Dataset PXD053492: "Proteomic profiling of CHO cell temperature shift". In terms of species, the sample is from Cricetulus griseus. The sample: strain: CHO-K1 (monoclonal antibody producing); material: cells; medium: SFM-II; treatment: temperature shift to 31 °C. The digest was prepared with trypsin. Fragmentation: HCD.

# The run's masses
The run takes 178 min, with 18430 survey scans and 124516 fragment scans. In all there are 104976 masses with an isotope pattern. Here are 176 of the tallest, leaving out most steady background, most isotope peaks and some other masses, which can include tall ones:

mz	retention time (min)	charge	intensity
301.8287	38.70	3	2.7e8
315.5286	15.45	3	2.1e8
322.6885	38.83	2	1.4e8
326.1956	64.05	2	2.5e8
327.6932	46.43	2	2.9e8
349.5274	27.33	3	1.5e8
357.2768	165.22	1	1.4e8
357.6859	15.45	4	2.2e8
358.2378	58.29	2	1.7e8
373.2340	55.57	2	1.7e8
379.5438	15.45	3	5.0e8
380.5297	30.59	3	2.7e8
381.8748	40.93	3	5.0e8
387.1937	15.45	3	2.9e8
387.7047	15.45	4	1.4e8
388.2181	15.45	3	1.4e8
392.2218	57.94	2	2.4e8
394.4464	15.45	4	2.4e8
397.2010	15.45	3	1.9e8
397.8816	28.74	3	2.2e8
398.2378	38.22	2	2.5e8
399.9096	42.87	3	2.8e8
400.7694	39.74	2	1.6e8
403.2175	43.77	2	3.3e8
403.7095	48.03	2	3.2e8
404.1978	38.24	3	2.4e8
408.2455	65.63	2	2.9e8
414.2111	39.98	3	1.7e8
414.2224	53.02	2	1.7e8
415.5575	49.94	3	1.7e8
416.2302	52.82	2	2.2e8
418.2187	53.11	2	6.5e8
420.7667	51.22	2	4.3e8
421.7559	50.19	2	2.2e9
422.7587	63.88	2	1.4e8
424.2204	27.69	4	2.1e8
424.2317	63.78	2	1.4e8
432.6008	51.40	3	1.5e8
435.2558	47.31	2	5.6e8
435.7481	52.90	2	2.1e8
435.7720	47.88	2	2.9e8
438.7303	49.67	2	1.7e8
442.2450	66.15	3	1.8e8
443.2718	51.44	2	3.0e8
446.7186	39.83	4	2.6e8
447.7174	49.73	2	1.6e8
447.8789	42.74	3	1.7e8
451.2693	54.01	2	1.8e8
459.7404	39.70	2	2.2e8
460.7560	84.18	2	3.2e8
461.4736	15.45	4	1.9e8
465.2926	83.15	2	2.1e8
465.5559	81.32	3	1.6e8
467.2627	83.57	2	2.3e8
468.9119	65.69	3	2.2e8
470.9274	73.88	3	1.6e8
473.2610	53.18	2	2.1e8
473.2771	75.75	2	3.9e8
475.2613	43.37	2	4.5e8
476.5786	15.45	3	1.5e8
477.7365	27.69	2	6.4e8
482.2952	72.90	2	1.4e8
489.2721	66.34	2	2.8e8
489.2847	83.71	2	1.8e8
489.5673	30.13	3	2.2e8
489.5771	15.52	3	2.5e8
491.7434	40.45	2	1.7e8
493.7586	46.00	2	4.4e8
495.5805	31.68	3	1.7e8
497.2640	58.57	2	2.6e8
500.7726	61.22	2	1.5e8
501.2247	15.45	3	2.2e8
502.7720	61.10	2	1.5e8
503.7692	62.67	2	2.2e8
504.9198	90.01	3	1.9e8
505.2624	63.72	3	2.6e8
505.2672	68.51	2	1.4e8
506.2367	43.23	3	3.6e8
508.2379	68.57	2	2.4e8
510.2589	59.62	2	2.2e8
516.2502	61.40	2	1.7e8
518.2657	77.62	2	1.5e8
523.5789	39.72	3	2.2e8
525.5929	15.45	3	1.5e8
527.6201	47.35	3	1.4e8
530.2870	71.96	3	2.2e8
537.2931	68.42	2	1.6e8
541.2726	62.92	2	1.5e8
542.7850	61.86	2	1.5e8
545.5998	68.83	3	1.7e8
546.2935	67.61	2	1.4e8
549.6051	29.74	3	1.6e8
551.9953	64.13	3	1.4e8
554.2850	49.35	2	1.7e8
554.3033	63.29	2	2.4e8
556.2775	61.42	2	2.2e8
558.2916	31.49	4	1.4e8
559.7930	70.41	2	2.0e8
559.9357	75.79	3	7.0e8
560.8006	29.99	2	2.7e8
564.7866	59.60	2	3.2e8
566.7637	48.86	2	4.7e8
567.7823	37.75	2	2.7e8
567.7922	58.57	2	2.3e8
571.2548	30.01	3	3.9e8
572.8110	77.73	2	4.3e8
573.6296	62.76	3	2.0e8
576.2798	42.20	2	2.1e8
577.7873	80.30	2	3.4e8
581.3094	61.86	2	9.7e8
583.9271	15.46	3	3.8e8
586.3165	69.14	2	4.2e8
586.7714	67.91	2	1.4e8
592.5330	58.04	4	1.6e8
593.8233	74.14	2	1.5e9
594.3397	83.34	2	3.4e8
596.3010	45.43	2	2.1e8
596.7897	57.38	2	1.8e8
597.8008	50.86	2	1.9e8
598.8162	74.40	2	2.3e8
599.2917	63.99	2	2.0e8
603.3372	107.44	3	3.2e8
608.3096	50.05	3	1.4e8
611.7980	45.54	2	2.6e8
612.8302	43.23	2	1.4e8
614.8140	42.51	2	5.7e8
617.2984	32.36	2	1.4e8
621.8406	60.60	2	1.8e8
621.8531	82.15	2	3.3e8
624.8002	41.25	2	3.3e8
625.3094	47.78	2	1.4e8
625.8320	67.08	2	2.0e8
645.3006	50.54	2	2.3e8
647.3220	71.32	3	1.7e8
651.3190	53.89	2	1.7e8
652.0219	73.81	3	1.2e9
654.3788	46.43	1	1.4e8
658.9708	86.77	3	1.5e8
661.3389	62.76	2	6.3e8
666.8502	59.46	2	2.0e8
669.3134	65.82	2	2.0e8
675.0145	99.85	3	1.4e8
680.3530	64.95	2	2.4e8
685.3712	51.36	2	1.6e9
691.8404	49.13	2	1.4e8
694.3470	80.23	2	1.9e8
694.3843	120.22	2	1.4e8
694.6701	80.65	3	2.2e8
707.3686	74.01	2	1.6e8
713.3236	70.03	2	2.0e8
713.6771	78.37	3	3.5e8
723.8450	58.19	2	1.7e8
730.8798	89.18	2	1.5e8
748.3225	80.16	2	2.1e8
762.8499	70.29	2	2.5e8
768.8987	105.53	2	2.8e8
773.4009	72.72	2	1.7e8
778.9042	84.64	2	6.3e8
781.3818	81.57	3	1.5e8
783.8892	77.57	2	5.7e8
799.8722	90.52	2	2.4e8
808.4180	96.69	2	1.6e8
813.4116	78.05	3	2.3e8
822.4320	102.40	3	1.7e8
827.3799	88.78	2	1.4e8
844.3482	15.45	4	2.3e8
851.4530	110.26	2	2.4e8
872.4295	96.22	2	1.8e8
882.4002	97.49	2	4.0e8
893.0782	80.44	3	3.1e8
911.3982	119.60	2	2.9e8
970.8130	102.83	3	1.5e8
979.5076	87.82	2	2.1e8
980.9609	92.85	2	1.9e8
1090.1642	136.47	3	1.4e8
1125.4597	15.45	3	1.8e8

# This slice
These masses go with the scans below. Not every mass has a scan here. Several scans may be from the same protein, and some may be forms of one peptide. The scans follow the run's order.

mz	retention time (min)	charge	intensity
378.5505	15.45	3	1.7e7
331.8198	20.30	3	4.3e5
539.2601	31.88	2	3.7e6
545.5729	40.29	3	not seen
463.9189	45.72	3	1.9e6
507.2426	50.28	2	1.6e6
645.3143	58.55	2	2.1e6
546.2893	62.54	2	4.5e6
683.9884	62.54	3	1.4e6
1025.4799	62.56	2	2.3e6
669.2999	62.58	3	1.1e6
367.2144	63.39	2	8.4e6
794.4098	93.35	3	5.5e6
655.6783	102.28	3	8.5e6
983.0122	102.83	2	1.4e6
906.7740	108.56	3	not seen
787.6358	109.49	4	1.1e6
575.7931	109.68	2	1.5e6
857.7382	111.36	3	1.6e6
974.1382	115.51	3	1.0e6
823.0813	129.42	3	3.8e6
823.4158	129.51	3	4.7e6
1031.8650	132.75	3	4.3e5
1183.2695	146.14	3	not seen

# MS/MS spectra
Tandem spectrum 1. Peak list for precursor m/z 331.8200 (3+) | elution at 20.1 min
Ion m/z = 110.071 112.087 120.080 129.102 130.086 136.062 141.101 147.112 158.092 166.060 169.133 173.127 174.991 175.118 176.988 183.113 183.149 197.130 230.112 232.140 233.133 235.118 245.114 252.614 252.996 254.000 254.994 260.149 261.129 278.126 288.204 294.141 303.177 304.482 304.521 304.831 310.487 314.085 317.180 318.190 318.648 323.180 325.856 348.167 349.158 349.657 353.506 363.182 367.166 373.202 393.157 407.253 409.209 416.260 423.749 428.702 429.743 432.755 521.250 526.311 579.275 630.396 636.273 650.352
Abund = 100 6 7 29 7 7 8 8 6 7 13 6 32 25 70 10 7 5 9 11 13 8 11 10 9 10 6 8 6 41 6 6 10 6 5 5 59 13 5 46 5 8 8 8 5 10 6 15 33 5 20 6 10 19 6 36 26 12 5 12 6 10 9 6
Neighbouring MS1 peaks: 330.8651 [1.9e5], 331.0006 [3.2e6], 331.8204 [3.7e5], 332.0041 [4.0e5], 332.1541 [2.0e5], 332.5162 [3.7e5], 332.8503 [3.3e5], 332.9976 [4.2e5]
Call: M[+15.9949]LPDKDCR
Estimated confidence: secure
Other possibilities: none found
From: Cofilin 1, non-muscle (Cfl1, G3IDM2)
Explained peaks: precursor-64^3 at 310.487, y2 at 278.126, y6^2 at 367.166, y1 at 175.118, y3 at 393.157, a2 at 233.133, y6^3 at 245.114, y4-17^2 at 252.614, b6-18^2 at 349.657, b4-64 at 409.209, y5 at 636.273, y1-17 at 158.092, b2 at 261.129, imm(R-17) at 112.087, y4 at 521.250, y5^2 at 318.648

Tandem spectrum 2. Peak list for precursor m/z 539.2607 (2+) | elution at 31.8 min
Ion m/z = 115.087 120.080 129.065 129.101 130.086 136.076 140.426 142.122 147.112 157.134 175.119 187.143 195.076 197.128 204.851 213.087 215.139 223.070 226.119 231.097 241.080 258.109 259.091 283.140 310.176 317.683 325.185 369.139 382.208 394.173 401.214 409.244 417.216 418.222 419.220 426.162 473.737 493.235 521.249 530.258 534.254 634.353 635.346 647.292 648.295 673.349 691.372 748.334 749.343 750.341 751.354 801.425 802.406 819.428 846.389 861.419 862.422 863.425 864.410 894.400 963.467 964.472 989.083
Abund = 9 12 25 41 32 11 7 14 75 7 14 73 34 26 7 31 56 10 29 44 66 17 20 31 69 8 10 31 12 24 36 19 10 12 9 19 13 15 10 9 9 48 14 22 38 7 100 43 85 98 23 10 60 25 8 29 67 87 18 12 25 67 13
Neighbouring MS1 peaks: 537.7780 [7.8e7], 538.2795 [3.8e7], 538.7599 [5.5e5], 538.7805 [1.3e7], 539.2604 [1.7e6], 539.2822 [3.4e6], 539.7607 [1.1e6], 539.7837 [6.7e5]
Call: EEQGPQVYK
Estimated confidence: secure
Other possibilities: none found
From: Proteasome subunit alpha type (H671_5g14943, A0A061I019)
Explained peaks: y6 at 691.372, b7-18 at 750.341, y1 at 147.112, y2 at 310.176, b2-18 at 241.080, y7-17 at 802.406, y5 at 634.353, a2 at 231.097, y1-18 at 129.101, y1-17 at 130.086, b3-18 at 369.139, QGP internal at 283.140, y7 at 819.428, b2 at 259.091, y3 at 409.244, b4-18 at 426.162, GPQV internal at 382.208, imm(Y) at 136.076, PQV internal at 325.185, precursor-18^2 at 530.258, y5^2 at 317.683

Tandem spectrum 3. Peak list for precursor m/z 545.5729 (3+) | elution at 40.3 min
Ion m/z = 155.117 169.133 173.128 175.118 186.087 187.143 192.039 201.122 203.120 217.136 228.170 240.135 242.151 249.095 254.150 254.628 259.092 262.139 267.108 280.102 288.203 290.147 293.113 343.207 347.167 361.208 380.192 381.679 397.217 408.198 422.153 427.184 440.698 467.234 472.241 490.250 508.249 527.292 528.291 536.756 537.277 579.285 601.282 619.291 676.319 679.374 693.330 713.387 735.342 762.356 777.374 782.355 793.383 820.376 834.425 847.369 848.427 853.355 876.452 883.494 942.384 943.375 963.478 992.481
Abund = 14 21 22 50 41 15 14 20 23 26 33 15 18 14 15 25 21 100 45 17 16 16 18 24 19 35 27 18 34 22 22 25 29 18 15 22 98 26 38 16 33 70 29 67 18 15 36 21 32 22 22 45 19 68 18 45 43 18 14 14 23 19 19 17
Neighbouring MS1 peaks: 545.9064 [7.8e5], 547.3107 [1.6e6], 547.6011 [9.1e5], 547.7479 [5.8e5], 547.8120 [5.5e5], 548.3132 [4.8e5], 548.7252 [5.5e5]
Call: HELQANC[+57.0215]YEEVKD
Estimated confidence: secure
Other possibilities: none found
From: Cofilin 1, non-muscle (Cfl1, G3IDM2)
Explained peaks: y2 at 262.139, b4 at 508.249, b5 at 579.285, y5 at 619.291, b2 at 267.108, y6 at 782.355, AN internal at 186.087, b6 at 693.330, y3 at 361.208, VK internal at 228.170, y5-18 at 601.282, b3 at 380.192, b7^2 at 427.184, b4^2 at 254.628, y7 at 942.384, YEE internal at 422.153, y4 at 490.250, EE internal at 259.092, b6^2 at 347.167, LQ internal at 242.151, b7 at 853.355, YE internal at 293.113, b5^2 at 290.147, y4-18 at 472.241, b2-18 at 249.095

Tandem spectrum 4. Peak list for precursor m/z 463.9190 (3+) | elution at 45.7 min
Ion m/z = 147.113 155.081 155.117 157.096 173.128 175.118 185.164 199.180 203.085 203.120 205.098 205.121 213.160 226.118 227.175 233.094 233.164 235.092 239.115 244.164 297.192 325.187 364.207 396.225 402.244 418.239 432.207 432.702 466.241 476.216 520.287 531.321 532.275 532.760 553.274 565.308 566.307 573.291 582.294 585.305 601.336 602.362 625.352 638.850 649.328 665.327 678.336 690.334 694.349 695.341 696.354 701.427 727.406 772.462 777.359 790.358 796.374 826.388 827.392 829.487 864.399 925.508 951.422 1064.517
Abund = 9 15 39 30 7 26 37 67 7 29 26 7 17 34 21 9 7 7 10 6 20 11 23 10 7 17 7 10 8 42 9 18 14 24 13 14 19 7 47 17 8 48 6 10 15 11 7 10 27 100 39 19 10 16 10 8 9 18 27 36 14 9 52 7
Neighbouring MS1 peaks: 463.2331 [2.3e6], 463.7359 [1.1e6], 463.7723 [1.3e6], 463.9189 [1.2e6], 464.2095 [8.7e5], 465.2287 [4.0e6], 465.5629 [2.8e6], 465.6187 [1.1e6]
Call: IIVLSSSHSYQR
Estimated confidence: secure
Other possibilities: none found
From: Proteasome assembly chaperone 2 (Psmg2, A0A9J7JG55)
Explained peaks: a2 at 199.180, y8 at 951.422, y10^2 at 582.294, y8^2 at 476.216, y1 at 175.118, y9^2 at 532.760, b2 at 227.175, y7 at 864.399, y4 at 553.274, y5 at 690.334, y7^2 at 432.702, y6 at 777.359, y3 at 466.241, y10-18^2 at 573.291, y9 at 1064.517

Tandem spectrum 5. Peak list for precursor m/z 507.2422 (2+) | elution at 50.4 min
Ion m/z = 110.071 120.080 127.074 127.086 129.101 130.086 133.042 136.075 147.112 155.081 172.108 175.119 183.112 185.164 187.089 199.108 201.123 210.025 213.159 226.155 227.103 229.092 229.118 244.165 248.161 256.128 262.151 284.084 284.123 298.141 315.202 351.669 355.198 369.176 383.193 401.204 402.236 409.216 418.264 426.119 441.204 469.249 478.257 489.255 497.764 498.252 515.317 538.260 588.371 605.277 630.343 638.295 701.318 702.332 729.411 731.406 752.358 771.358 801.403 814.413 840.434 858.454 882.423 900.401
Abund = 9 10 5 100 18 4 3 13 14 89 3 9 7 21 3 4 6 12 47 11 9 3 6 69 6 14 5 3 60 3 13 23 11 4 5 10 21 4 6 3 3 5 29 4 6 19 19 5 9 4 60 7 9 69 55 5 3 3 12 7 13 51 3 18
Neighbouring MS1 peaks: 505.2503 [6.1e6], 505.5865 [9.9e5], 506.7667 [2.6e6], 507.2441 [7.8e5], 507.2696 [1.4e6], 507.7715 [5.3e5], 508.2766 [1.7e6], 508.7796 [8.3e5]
Call: no reliable match

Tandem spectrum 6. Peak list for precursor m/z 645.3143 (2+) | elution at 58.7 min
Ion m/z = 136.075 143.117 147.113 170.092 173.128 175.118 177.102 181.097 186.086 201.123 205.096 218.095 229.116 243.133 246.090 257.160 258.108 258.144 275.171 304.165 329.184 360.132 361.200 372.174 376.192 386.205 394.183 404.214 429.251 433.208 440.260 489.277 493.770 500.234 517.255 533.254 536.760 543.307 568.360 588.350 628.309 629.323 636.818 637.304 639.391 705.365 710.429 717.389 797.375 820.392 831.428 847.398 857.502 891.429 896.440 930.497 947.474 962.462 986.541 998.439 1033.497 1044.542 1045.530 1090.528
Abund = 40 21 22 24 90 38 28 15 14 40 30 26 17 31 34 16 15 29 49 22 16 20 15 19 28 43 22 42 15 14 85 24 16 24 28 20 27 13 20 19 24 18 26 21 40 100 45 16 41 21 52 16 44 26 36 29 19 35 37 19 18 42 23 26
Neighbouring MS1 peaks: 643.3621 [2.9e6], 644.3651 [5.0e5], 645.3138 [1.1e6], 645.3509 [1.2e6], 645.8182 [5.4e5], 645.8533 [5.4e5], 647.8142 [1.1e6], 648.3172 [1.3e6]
Call: NMNVNEVISNR
Estimated confidence: secure
Other possibilities: none found
From: Fumarate hydratase, mitochondrial (Fh, G3H6M5)
Explained peaks: y7 at 831.428, y9 at 1044.542, y1 at 175.118, b2 at 246.090, y8 at 930.497, y3 at 376.192, a2 at 218.095, y4 at 489.277, b3 at 360.132, y5 at 588.350, y6 at 717.389

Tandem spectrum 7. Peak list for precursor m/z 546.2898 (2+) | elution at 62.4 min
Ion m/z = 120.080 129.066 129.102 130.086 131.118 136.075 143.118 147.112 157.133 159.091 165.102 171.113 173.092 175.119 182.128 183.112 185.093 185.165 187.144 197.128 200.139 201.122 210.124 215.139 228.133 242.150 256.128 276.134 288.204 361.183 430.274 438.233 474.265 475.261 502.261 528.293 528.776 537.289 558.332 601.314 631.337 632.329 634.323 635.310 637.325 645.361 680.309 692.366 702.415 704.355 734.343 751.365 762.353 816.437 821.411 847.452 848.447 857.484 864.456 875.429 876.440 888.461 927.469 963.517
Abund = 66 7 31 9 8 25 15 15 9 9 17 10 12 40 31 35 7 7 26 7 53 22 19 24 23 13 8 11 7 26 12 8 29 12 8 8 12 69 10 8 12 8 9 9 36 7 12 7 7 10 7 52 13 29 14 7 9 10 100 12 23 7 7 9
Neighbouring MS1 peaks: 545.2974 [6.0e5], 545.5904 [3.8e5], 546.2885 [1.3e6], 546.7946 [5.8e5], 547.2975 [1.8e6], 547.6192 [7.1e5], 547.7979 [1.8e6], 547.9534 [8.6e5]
Call: QVLNYLGER
Estimated confidence: probable
Other possibilities: none found
From: DNA-directed RNA polymerase subunit beta (Polr1b, A0A8C2M4S2)
Explained peaks: y7 at 864.456, precursor-18^2 at 537.289, a2 at 200.139, y6 at 751.365, y1 at 175.119, y5 at 637.325, y4 at 474.265, y3 at 361.183, imm(Y) at 136.075, b2 at 228.133, b2-18 at 210.124, LG-28 internal at 143.118, LG internal at 171.113, y8 at 963.517, b4-17 at 438.233, y6-17 at 734.343

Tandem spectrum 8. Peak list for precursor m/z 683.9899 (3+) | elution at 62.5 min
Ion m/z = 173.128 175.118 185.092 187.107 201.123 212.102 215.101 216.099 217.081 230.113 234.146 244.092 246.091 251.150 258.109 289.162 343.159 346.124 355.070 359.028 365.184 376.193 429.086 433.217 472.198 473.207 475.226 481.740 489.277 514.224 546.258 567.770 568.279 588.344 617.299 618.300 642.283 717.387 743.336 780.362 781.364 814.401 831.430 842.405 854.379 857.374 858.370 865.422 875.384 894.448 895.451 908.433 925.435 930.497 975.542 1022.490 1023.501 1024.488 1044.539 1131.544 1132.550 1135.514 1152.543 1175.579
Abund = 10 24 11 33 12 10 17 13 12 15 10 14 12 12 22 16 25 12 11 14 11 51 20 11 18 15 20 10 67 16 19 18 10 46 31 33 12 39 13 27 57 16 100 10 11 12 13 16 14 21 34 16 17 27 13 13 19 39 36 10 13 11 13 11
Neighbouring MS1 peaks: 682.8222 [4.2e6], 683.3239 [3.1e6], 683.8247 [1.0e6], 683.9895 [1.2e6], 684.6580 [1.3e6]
Against scan 6, the neutral mass is about 760.33 Da heavier. Recurring here: scan 6's y1, y3, y4, y5, y6, y7, y8 and y9.
Call: QTGSGTQTNMNVNEVISNR
Estimated confidence: secure
Other possibilities: none found
From: Fumarate hydratase, mitochondrial (Fh, G3H6M5)
Explained peaks: y7 at 831.430, y4 at 489.277, y3 at 376.193, y5 at 588.344, y6 at 717.387, y9 at 1044.539, y8 at 930.497, VNE internal at 343.159, y1 at 175.118, y7-17 at 814.401, y2 at 289.162, b6-18 at 514.224, b2 at 230.113, NE internal at 244.092, b9 at 875.384, TN internal at 216.099, b9-18+i at 858.370, b8-18 at 743.336, b7-18 at 642.283, IS internal at 201.123, b9-18 at 857.374, NM internal at 246.091, y10 at 1175.579, IS-28 internal at 173.128, b2-18 at 212.102

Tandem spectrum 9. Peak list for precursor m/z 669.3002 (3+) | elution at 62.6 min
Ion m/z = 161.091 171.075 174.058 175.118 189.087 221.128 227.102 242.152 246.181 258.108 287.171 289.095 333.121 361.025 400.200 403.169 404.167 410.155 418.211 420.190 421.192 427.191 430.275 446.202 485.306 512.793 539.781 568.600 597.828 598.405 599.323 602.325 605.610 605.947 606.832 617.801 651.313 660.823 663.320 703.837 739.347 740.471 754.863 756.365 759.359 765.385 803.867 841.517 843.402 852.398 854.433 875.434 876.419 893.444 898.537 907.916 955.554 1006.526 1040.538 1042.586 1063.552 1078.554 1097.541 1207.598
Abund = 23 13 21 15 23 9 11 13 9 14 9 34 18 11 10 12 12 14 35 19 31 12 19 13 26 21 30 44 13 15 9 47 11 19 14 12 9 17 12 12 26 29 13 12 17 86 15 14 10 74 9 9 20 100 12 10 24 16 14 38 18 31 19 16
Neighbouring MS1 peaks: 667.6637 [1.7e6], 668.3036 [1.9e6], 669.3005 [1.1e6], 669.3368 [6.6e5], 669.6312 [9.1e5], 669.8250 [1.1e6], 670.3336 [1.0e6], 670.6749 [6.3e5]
Call: [+42.0106]-MEPEAGDHGPALC[+57.0215]SLHSR
Estimated confidence: secure
Other possibilities: none found
From: Mannosyltransferase (Pigb, A0A9J7FTZ9)
Explained peaks: y16^2 at 852.398, y16^3 at 568.600, y14^2 at 739.347, b1 at 174.058, y10 at 1097.541, y6 at 759.359, y1 at 175.118, y15^2 at 803.867, y9 at 1040.538, y11^2 at 617.801, y13^2 at 703.837, y16-18^2 at 843.402, y17-18^2 at 907.916, y5 at 599.323, y7-18 at 854.433

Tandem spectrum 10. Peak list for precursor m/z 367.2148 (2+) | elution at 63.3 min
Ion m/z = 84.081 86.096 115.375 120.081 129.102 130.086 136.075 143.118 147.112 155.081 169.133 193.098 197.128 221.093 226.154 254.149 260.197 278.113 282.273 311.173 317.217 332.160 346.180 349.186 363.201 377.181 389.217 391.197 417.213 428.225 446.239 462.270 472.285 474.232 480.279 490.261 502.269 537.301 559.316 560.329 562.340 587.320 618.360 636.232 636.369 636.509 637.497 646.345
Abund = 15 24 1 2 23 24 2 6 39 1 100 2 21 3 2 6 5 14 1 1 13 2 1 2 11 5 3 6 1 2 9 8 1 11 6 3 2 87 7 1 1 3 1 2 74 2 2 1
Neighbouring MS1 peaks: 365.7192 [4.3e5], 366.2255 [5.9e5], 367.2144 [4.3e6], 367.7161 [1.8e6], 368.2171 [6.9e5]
Call: MTLAGIK
Estimated confidence: uncertain
Other possibilities: TLMGALK (outside chance); MSLAALK (outside chance)
Different peptides fit this precursor.
From: Uncharacterized protein (I79_022968, G3IGQ0), if the peptide is right
Explained peaks for the leading candidate: y1 at 147.112, imm(L/I) at 86.096, y1-17 at 130.086, y1-18 at 129.102, imm(K-17) at 84.081, y3 at 317.217, b5 at 474.232, a5 at 446.239, y2 at 260.197, b6 at 587.320, b4 at 417.213, b3 at 346.180

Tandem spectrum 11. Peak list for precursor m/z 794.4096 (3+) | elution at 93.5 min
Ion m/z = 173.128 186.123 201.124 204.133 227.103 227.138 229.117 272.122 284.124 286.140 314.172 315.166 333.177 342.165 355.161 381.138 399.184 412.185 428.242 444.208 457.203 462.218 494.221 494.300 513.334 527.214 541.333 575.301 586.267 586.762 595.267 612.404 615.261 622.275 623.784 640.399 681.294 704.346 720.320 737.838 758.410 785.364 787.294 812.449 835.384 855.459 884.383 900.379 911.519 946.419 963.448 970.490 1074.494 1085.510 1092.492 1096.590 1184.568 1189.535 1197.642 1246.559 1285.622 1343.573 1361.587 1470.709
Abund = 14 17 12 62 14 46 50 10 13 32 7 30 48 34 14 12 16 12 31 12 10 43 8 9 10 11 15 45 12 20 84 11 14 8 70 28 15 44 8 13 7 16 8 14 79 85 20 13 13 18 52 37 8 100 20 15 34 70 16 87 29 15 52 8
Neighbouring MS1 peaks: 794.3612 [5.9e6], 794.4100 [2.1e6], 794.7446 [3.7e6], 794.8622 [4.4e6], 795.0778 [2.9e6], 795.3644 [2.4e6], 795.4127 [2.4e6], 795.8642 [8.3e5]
Call: GKEILVGDVGQTVDDPYTTFVK
Estimated confidence: secure
Other possibilities: none found
From: Cofilin 1, non-muscle (Cfl1, G3IDM2)
Explained peaks: y9 at 1085.510, y7 at 855.459, y8 at 970.490, y10 at 1184.568, b3 at 315.166, y11 at 1285.622, b6 at 640.399, b2 at 186.123, b12 at 1197.642, b5 at 541.333, b11 at 1096.590, b8 at 812.449, b9 at 911.519, QTVD internal at 444.208, a6 at 612.404, VGD internal at 272.122, a5 at 513.334, y4 at 494.300, y13 at 1470.709, y6 at 758.410

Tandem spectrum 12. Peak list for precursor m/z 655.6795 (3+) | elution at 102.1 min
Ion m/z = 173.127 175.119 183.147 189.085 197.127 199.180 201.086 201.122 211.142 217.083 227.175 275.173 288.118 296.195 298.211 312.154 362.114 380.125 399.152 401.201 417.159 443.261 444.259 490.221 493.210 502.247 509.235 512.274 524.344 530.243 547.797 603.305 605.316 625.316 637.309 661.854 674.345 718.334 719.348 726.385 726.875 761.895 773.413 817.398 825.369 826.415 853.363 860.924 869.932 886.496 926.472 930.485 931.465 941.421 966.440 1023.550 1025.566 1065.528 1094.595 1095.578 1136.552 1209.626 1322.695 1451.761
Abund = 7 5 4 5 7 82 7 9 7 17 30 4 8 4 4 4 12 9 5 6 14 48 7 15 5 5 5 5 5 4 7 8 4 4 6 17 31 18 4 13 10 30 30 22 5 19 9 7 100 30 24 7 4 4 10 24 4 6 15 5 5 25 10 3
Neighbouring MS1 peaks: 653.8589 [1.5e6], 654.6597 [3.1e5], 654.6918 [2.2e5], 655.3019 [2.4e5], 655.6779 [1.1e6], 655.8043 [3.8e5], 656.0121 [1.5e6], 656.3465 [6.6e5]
Call: ILSEAEIDAHLVALAERD
Estimated confidence: secure
Other possibilities: none found
From: Proteasome subunit alpha type (H671_5g14943, A0A061I019)
Explained peaks: y16^2 at 869.932, a2 at 199.180, y6 at 674.345, y7 at 773.413, y14^2 at 761.895, b2 at 227.175, y8 at 886.496, y11 at 1209.626, y9 at 1023.550, y17^2 at 926.472, y15-18^2 at 817.398, y15^2 at 826.415, y12^2 at 661.854, SE internal at 217.083, y10 at 1094.595, y4 at 490.221, SEAE internal at 417.159, y13^2 at 726.385, y12 at 1322.695, LS internal at 201.122, y5 at 603.305, SEA internal at 288.118, LS-28 internal at 173.127, EA internal at 201.086, y10^2 at 547.797, y16-18^2 at 860.924, LSEA internal at 401.201, y9^2 at 512.274, SE-28 internal at 189.085, y11^2 at 605.316, b3-18 at 296.195, b6-18 at 625.316, y13 at 1451.761

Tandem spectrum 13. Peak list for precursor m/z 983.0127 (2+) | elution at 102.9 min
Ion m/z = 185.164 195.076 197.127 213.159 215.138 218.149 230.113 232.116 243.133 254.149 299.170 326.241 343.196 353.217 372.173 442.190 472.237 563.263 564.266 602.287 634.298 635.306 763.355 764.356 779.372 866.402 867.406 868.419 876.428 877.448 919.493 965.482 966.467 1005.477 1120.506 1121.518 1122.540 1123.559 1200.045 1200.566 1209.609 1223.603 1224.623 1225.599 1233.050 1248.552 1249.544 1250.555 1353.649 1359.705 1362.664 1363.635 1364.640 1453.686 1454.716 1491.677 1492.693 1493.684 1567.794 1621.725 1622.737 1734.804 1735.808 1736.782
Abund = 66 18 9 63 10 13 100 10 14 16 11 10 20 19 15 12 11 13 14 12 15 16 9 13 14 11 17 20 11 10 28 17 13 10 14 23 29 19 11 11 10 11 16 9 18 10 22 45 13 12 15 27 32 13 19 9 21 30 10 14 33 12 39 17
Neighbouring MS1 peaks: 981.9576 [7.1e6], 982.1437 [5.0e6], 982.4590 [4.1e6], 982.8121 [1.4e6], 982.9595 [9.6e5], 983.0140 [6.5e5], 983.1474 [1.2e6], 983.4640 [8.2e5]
Call: ILSEAEIDAHLVALAERD
Estimated confidence: uncertain
Other possibilities: M[+15.9949]LRSSLVVGC[+57.0215]VSGRPSSR selected as M+1 (outside chance)
Different peptides fit this precursor.
From: Proteasome subunit alpha type (H671_5g14943, A0A061I019), if the peptide is right
Explained peaks for the leading candidate: y11 at 1209.609
Probable co-eluting peptide: TQLEELEDELQATEDAK, 2+, precursor 981.45. Ions: y2 at 218.149, b2 at 230.113, b3 at 343.196, b4 at 472.237, y5 at 563.263, b10 at 1200.566, y11 at 1248.552

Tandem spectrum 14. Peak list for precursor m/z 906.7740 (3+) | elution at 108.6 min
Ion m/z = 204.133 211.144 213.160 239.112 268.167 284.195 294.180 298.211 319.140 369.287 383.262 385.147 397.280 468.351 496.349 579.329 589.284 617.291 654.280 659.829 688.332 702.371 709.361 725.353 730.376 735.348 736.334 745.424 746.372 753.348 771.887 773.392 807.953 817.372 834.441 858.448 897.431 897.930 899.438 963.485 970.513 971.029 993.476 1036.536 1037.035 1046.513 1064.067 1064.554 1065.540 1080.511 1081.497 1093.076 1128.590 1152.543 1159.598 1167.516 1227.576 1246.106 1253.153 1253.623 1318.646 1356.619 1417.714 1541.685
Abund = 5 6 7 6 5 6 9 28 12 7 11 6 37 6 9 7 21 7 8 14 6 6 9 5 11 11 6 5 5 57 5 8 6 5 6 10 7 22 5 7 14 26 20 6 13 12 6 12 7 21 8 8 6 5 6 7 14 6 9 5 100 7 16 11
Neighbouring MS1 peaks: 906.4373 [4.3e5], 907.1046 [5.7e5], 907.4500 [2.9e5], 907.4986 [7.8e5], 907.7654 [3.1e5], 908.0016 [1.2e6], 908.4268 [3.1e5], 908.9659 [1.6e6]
Call: THTQDAVPLTLGQEFSGYVQQVHY
Estimated confidence: secure
Other possibilities: none found
From: Fumarate hydratase, mitochondrial (Fh, G3H6M5)
Explained peaks: b7 at 753.348, y9 at 1080.511, y8 at 993.476, y10 at 1227.576, b10-18 at 1046.513, y2 at 319.140, b10 at 1064.554, b7-18 at 735.348, y13 at 1541.685, y6 at 773.392, b6 at 654.280, y11 at 1356.619, b9 at 963.485, b2 at 239.112, a10 at 1036.536, b7-17 at 736.334, b11-18 at 1159.598, b14^2 at 746.372, AVP internal at 268.167, a7 at 725.353

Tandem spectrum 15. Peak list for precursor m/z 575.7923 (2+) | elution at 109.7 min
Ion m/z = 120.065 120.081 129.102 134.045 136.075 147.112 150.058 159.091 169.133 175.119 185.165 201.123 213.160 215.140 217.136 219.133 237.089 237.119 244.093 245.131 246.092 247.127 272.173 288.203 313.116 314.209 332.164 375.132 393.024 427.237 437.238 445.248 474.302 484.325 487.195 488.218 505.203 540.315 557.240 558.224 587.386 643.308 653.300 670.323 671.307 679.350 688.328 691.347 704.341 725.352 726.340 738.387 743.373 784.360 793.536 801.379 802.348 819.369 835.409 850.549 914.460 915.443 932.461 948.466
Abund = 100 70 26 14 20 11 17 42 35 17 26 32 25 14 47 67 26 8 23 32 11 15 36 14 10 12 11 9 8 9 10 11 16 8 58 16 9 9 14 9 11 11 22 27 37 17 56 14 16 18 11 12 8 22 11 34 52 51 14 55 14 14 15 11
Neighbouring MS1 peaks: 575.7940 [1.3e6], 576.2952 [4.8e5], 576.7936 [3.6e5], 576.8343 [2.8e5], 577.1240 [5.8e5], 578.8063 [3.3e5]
Call: LMNESLMLVT
Estimated confidence: secure
Other possibilities: none found
From: Fumarate hydratase, mitochondrial (Fh, G3H6M5)
Explained peaks: y1 at 120.065, y2 at 219.133, b6 at 688.328, b7-17 at 802.348, b7 at 819.369, a2 at 217.136, b6-17 at 671.307, b2 at 245.131, y2-18 at 201.123, b6-18 at 670.323, LV-28 internal at 185.165, LV internal at 213.160, NE internal at 244.093, b4 at 488.218, b8 at 932.461, b8-18 at 914.460, b5-18 at 557.240, b8-17 at 915.443, y3-18 at 314.209, y4-18 at 445.248, SLM internal at 332.164, MN internal at 246.092, b5-17 at 558.224, MNE internal at 375.132

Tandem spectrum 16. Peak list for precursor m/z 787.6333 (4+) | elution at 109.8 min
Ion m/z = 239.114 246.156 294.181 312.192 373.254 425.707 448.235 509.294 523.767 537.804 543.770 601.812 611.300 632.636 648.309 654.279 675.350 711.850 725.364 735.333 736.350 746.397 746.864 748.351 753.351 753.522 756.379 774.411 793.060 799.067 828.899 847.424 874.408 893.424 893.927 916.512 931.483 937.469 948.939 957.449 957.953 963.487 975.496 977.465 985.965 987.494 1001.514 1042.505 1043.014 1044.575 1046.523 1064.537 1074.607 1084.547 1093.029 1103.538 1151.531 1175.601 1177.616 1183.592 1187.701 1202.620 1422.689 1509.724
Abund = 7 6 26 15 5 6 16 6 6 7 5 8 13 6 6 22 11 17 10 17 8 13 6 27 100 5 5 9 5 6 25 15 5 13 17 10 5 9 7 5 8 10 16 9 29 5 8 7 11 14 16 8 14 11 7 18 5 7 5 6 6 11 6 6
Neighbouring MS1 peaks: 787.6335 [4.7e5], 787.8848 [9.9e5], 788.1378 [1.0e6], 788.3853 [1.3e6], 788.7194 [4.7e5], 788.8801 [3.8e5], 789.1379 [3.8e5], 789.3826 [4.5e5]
Compared with scan 14, the neutral mass is about 429.20 Da heavier. Recurring here: scan 14's b2, b6, b7, b9 and b10. Moved by the same mass: that scan's y2 to 748.351 (y6 here), y6 to 1202.620 (y10 here), y8 to 1422.689 (y12 here), y9 to 1509.724 (y13 here).
Call: THTQDAVPLTLGQEFSGYVQQVHYAMAR
Estimated confidence: secure
Other possibilities: none found
From: Fumarate hydratase, mitochondrial (Fh, G3H6M5)
Explained peaks: b7 at 753.351, y17^2 at 985.965, y6 at 748.351, PLT-18 internal at 294.181, y14^2 at 828.899, b6 at 654.279, y9 at 1103.538, b7-18 at 735.333, y12^2 at 711.850, y15^2+i at 893.927, y8 at 975.496, y4 at 448.235, b10-18 at 1046.523, y7 at 847.424, PLT internal at 312.192, y5 at 611.300, y15^2 at 893.424, y18^2+i at 1043.014, y10 at 1202.620, b9 at 963.487, b10 at 1064.537, y16^2+i at 957.953, y10^2 at 601.812, y16-17^2 at 948.939, y18^2 at 1042.505, y19^2 at 1093.029, b2 at 239.114, b8^2 at 425.707, y2 at 246.156, y13-17^2 at 746.864, y13 at 1509.724, y12 at 1422.689, y21^3 at 799.067, b10-18^2 at 523.767, y16^2 at 957.449, b11 at 1177.616

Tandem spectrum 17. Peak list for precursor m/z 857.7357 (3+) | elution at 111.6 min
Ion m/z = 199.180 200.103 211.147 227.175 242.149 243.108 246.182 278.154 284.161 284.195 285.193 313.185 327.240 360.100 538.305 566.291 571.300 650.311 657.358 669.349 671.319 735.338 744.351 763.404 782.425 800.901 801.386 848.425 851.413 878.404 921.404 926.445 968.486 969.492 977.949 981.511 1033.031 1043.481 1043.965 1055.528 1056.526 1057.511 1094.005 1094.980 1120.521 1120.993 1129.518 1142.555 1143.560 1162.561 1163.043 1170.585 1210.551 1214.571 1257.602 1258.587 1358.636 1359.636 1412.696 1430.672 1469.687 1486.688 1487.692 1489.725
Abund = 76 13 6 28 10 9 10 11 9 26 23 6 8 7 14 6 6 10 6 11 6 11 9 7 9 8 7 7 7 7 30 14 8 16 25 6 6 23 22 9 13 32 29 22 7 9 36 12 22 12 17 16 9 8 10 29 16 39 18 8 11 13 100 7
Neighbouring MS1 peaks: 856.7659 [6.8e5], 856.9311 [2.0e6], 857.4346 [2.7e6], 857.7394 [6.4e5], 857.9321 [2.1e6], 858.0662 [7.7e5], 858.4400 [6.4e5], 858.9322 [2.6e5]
Call: none found

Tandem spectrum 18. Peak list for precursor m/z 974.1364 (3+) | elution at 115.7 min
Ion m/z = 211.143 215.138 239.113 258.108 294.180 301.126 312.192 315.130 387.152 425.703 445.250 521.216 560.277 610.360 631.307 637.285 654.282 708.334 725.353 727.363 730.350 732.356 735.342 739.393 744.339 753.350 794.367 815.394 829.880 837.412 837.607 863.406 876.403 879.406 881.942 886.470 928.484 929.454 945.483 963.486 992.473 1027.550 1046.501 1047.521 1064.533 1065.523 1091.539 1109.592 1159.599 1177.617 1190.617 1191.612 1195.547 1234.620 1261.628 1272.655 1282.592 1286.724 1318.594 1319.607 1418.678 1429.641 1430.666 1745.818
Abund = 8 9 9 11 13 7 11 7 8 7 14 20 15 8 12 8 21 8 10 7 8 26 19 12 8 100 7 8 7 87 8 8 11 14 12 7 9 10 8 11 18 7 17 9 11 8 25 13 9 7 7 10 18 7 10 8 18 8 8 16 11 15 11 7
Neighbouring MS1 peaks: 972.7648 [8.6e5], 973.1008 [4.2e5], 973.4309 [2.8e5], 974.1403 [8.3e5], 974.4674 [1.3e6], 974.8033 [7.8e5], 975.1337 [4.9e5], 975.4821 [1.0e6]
Relative to scan 14, the neutral mass is about 202.09 Da heavier. The peaks in common include that scan's b2, b6, b7, b9 and b10. Moved by the same mass: scan 14's y2 to 521.216 (y4 here), y8 to 1195.547 (y10 here), y9 to 1282.592 (y11 here), y10 to 1429.641 (y12 here).
Call: THTQDAVPLTLGQEFSGYVQQVHYAM
Estimated confidence: secure
Other possibilities: none found
From: Fumarate hydratase, mitochondrial (Fh, G3H6M5)
Explained peaks: b7 at 753.350, b6 at 654.282, y4 at 521.216, b7-18 at 735.342, y11 at 1282.592, y10 at 1195.547, y12 at 1429.641, PLT-18 internal at 294.180, b10 at 1064.533, PLT internal at 312.192, y7 at 876.403, b9 at 963.486, a7 at 725.353, b11-18 at 1159.599, b2 at 239.113, b9-18 at 945.483, QDA internal at 315.130, b11 at 1177.617, b8^2 at 425.703

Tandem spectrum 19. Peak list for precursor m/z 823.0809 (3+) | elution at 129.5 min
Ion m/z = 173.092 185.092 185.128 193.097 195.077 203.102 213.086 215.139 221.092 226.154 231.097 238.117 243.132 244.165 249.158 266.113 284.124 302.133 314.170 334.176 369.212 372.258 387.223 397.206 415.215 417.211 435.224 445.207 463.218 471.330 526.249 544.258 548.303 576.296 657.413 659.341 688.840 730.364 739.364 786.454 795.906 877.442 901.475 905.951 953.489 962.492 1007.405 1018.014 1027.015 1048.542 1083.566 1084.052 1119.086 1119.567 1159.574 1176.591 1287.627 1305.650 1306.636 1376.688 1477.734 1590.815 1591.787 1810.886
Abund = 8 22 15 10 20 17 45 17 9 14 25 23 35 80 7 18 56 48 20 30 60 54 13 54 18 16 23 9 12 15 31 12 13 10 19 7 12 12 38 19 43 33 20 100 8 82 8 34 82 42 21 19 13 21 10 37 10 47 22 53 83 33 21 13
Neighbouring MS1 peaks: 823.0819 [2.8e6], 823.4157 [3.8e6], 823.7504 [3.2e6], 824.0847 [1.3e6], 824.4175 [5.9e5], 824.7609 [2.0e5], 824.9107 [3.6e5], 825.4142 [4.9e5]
Call: ETAIELGYLTAEQFDEWVKPK
Estimated confidence: secure
Other possibilities: none found
From: Fumarate hydratase, mitochondrial (Fh, G3H6M5)
Explained peaks: y15^2 at 905.951, y12 at 1477.734, y16^2 at 962.492, y17^2 at 1027.015, y2 at 244.165, b3-18 at 284.124, y3 at 372.258, b4-18 at 397.206, y11 at 1376.688, b3 at 302.133, y10 at 1305.650, b2-18 at 213.086, y13^2 at 795.906, y8 at 1048.542, y12^2 at 739.364, y9 at 1176.591, IE internal at 243.132, y17-18^2 at 1018.014, y13 at 1590.815, b8 at 877.442, b5-18 at 526.249, LGY internal at 334.176, b2 at 231.097, GYLT internal at 435.224, y18^2 at 1083.566, y7 at 901.475, AIE internal at 314.170, y6 at 786.454, y5 at 657.413, b4 at 415.215, a2 at 203.102, LT internal at 215.139, AI internal at 185.128, y4 at 471.330, y2-18 at 226.154, a4 at 387.223, y15 at 1810.886, y19^2 at 1119.086, y11^2 at 688.840, y12-18^2 at 730.364, b5 at 544.258, ELGY internal at 463.218, GY-28 internal at 193.097, y9-17 at 1159.574, y10-18 at 1287.627, GY internal at 221.092, y16-18^2 at 953.489, TA internal at 173.092

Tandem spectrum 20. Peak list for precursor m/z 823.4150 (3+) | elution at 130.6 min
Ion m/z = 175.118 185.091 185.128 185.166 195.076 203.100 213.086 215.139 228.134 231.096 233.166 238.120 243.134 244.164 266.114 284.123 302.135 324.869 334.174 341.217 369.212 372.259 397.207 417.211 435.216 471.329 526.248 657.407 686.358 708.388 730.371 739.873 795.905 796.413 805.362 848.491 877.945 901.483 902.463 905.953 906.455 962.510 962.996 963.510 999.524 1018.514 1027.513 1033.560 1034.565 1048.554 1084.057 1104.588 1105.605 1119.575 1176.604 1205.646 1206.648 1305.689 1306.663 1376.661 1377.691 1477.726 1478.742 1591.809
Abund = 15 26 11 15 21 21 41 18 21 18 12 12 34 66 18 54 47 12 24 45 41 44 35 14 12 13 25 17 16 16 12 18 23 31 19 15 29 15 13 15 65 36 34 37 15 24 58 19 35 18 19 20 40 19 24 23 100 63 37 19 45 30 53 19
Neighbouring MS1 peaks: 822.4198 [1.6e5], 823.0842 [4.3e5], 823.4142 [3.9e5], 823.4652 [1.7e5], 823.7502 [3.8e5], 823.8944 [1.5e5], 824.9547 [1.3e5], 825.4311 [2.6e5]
Against scan 19, the neutral mass is about 1.00 Da heavier. Shared peaks include that scan's b2, b3, y2, y3, y4, y5, y7 and y8. Shifted by that mass, divided by the ion's charge: that scan's y10 to 1306.663, y11 to 1377.691, y12 to 1478.742, y12^2 to 739.873, y13 to 1591.809.
Call: ETAIELGYLTAEQ[+0.9840]FDEWVKPK
Estimated confidence: favoured
Other possibilities: none found
From: Fumarate hydratase, mitochondrial (Fh, G3H6M5), if the peptide is right
Explained peaks: y2 at 244.164, y15^2 at 906.455, y17^2 at 1027.513, b3-18 at 284.123, y12 at 1478.742, b3 at 302.135, y11 at 1377.691, y3 at 372.259, b2-18 at 213.086, y10 at 1306.663, b4-18 at 397.207, y16^2 at 962.996, IE internal at 243.134, y13^2 at 796.413, y14^2 at 877.945, b5-18 at 526.248, y17-18^2 at 1018.514, a2 at 203.100, y13 at 1591.809, y18^2 at 1084.057, y19^2 at 1119.575, y8 at 1048.554, b2 at 231.096, y12^2 at 739.873, LT internal at 215.139, y5 at 657.407, y7 at 901.483, y4 at 471.329, AI internal at 185.128

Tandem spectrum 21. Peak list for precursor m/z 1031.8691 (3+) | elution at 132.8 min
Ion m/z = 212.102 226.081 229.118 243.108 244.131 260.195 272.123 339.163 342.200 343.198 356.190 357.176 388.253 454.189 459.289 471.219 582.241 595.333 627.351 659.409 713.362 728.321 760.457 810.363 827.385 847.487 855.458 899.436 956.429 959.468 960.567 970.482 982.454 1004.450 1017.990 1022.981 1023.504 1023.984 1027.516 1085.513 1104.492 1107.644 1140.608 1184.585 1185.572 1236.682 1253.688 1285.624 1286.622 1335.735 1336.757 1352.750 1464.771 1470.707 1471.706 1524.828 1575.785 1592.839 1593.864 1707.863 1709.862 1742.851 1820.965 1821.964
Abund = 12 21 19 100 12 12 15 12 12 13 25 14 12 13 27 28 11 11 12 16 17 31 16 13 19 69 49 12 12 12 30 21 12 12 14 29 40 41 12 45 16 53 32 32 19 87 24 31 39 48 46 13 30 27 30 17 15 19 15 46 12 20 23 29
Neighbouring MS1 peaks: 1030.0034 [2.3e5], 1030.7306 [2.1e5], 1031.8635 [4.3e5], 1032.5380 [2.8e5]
Against scan 11, the neutral mass is about 712.38 Da heavier. The peaks in common include scan 11's y7, y8, y9, y10, y11 and y13. Shifted by that mass: scan 11's b5 to 1253.688 (b11 here), b6 to 1352.750 (b12 here), b8 to 1524.828 (b14 here).
Call: N[+0.9840]IILEEGKEILVGDVGQTVDDPYTTFVK
Estimated confidence: secure
Other possibilities: none found
From: Cofilin 1, non-muscle (Cfl1, G3IDM2)
Explained peaks: b11-17 at 1236.682, y7 at 855.458, b12-17 at 1335.735, y9 at 1085.513, y11+i at 1286.622, b10 at 1140.608, y10 at 1184.585, y11 at 1285.624, y13+i at 1471.706, y13 at 1470.707, b11 at 1253.688, y8 at 970.482, b2 at 229.118, b6 at 713.362, b14 at 1524.828, VGD internal at 272.123, b12 at 1352.750, b3 at 342.200, b11^2 at 627.351, b9 at 1027.516, y5 at 595.333

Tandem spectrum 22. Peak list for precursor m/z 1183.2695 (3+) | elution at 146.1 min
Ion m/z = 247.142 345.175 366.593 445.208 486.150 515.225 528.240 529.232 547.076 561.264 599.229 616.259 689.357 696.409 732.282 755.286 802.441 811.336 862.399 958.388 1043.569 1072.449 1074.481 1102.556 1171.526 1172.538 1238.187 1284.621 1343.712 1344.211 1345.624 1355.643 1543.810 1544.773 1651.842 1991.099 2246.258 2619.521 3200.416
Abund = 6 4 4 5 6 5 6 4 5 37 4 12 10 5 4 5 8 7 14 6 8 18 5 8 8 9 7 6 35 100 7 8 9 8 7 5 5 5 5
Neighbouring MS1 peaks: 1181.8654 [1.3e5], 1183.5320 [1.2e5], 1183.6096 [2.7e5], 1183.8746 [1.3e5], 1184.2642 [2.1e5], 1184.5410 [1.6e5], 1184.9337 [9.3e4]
Call: FVSEGDNIPDAISLVEYLNEWIQILKPSSDR
Estimated confidence: probable
Other possibilities: none found
From: Proteasome assembly chaperone 2 (Psmg2, A0A9J7JG55)
Explained peaks: y23^2+i at 1344.211, y5 at 561.264, y23^2 at 1343.712, b8 at 862.399, y6 at 689.357, y7 at 802.441, y9 at 1043.569, b13 at 1345.624, b2 at 247.142, b4-18 at 445.208, b10 at 1074.481, b7-17 at 732.282

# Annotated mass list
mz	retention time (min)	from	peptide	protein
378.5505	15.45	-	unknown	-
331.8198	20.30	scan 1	M[+15.9949]LPDKDCR	Cfl1
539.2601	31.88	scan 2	EEQGPQVYK	Proteasome subunit alpha type (A0A061I019)
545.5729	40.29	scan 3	HELQANC[+57.0215]YEEVKD	Cfl1
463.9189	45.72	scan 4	IIVLSSSHSYQR	Psmg2
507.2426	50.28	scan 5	unknown	-
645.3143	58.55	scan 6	NMNVNEVISNR	Fumarate hydratase, mitochondrial (G3H6M5)
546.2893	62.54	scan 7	QVLNYLGER	Polr1b
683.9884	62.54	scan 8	QTGSGTQTNMNVNEVISNR	Fumarate hydratase, mitochondrial (G3H6M5)
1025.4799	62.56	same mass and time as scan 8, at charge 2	QTGSGTQTNMNVNEVISNR	Fumarate hydratase, mitochondrial (G3H6M5)
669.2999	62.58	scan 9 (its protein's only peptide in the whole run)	[+42.0106]-MEPEAGDHGPALC[+57.0215]SLHSR	Pigb (rests on one peptide)
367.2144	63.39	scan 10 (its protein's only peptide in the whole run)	MTLAGIK (uncertain)	Uncharacterized protein (G3IGQ0), if the peptide is right (rests on one peptide)
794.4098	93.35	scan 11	GKEILVGDVGQTVDDPYTTFVK	Cfl1
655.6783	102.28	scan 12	ILSEAEIDAHLVALAERD	Proteasome subunit alpha type (A0A061I019)
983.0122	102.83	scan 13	ILSEAEIDAHLVALAERD (uncertain)	Proteasome subunit alpha type (A0A061I019), if the peptide is right
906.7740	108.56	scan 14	THTQDAVPLTLGQEFSGYVQQVHY	Fumarate hydratase, mitochondrial (G3H6M5)
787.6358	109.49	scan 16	THTQDAVPLTLGQEFSGYVQQVHYAMAR	Fumarate hydratase, mitochondrial (G3H6M5)
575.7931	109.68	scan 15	LMNESLMLVT	Fumarate hydratase, mitochondrial (G3H6M5)
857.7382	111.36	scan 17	unknown	-
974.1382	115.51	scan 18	THTQDAVPLTLGQEFSGYVQQVHYAM	Fumarate hydratase, mitochondrial (G3H6M5)
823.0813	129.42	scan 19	ETAIELGYLTAEQFDEWVKPK	Fumarate hydratase, mitochondrial (G3H6M5)
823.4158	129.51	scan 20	ETAIELGYLTAEQ[+0.9840]FDEWVKPK (uncertain)	Fumarate hydratase, mitochondrial (G3H6M5), if the peptide is right
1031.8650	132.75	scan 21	N[+0.9840]IILEEGKEILVGDVGQTVDDPYTTFVK	Cfl1
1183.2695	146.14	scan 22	FVSEGDNIPDAISLVEYLNEWIQILKPSSDR	Psmg2

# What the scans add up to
- Scans 1, 3, 11 and 21: 4 peptides of Cofilin 1, non-muscle (Cfl1, G3IDM2). These scans cover residues 46-81 and 133-145 of its 166 residues.
- Scans 2 and 12: 2 peptides of Proteasome subunit alpha type (H671_5g14943, A0A061I019). These scans cover residues 145-153 and 233-250 of its 250 residues. Scan 13 may belong here too.
- Scans 4 and 22: 2 peptides of Proteasome assembly chaperone 2 (Psmg2, A0A9J7JG55). These scans cover residues 118-129 and 207-237 of its 263 residues.
- Scans 6, 8, 14, 15, 16, 18 and 19: 7 peptides of Fumarate hydratase, mitochondrial (Fh, G3H6M5). These scans cover residues 139-157, 231-258, 445-454 and 481-501 of its 507 residues. Scan 20 may belong here too.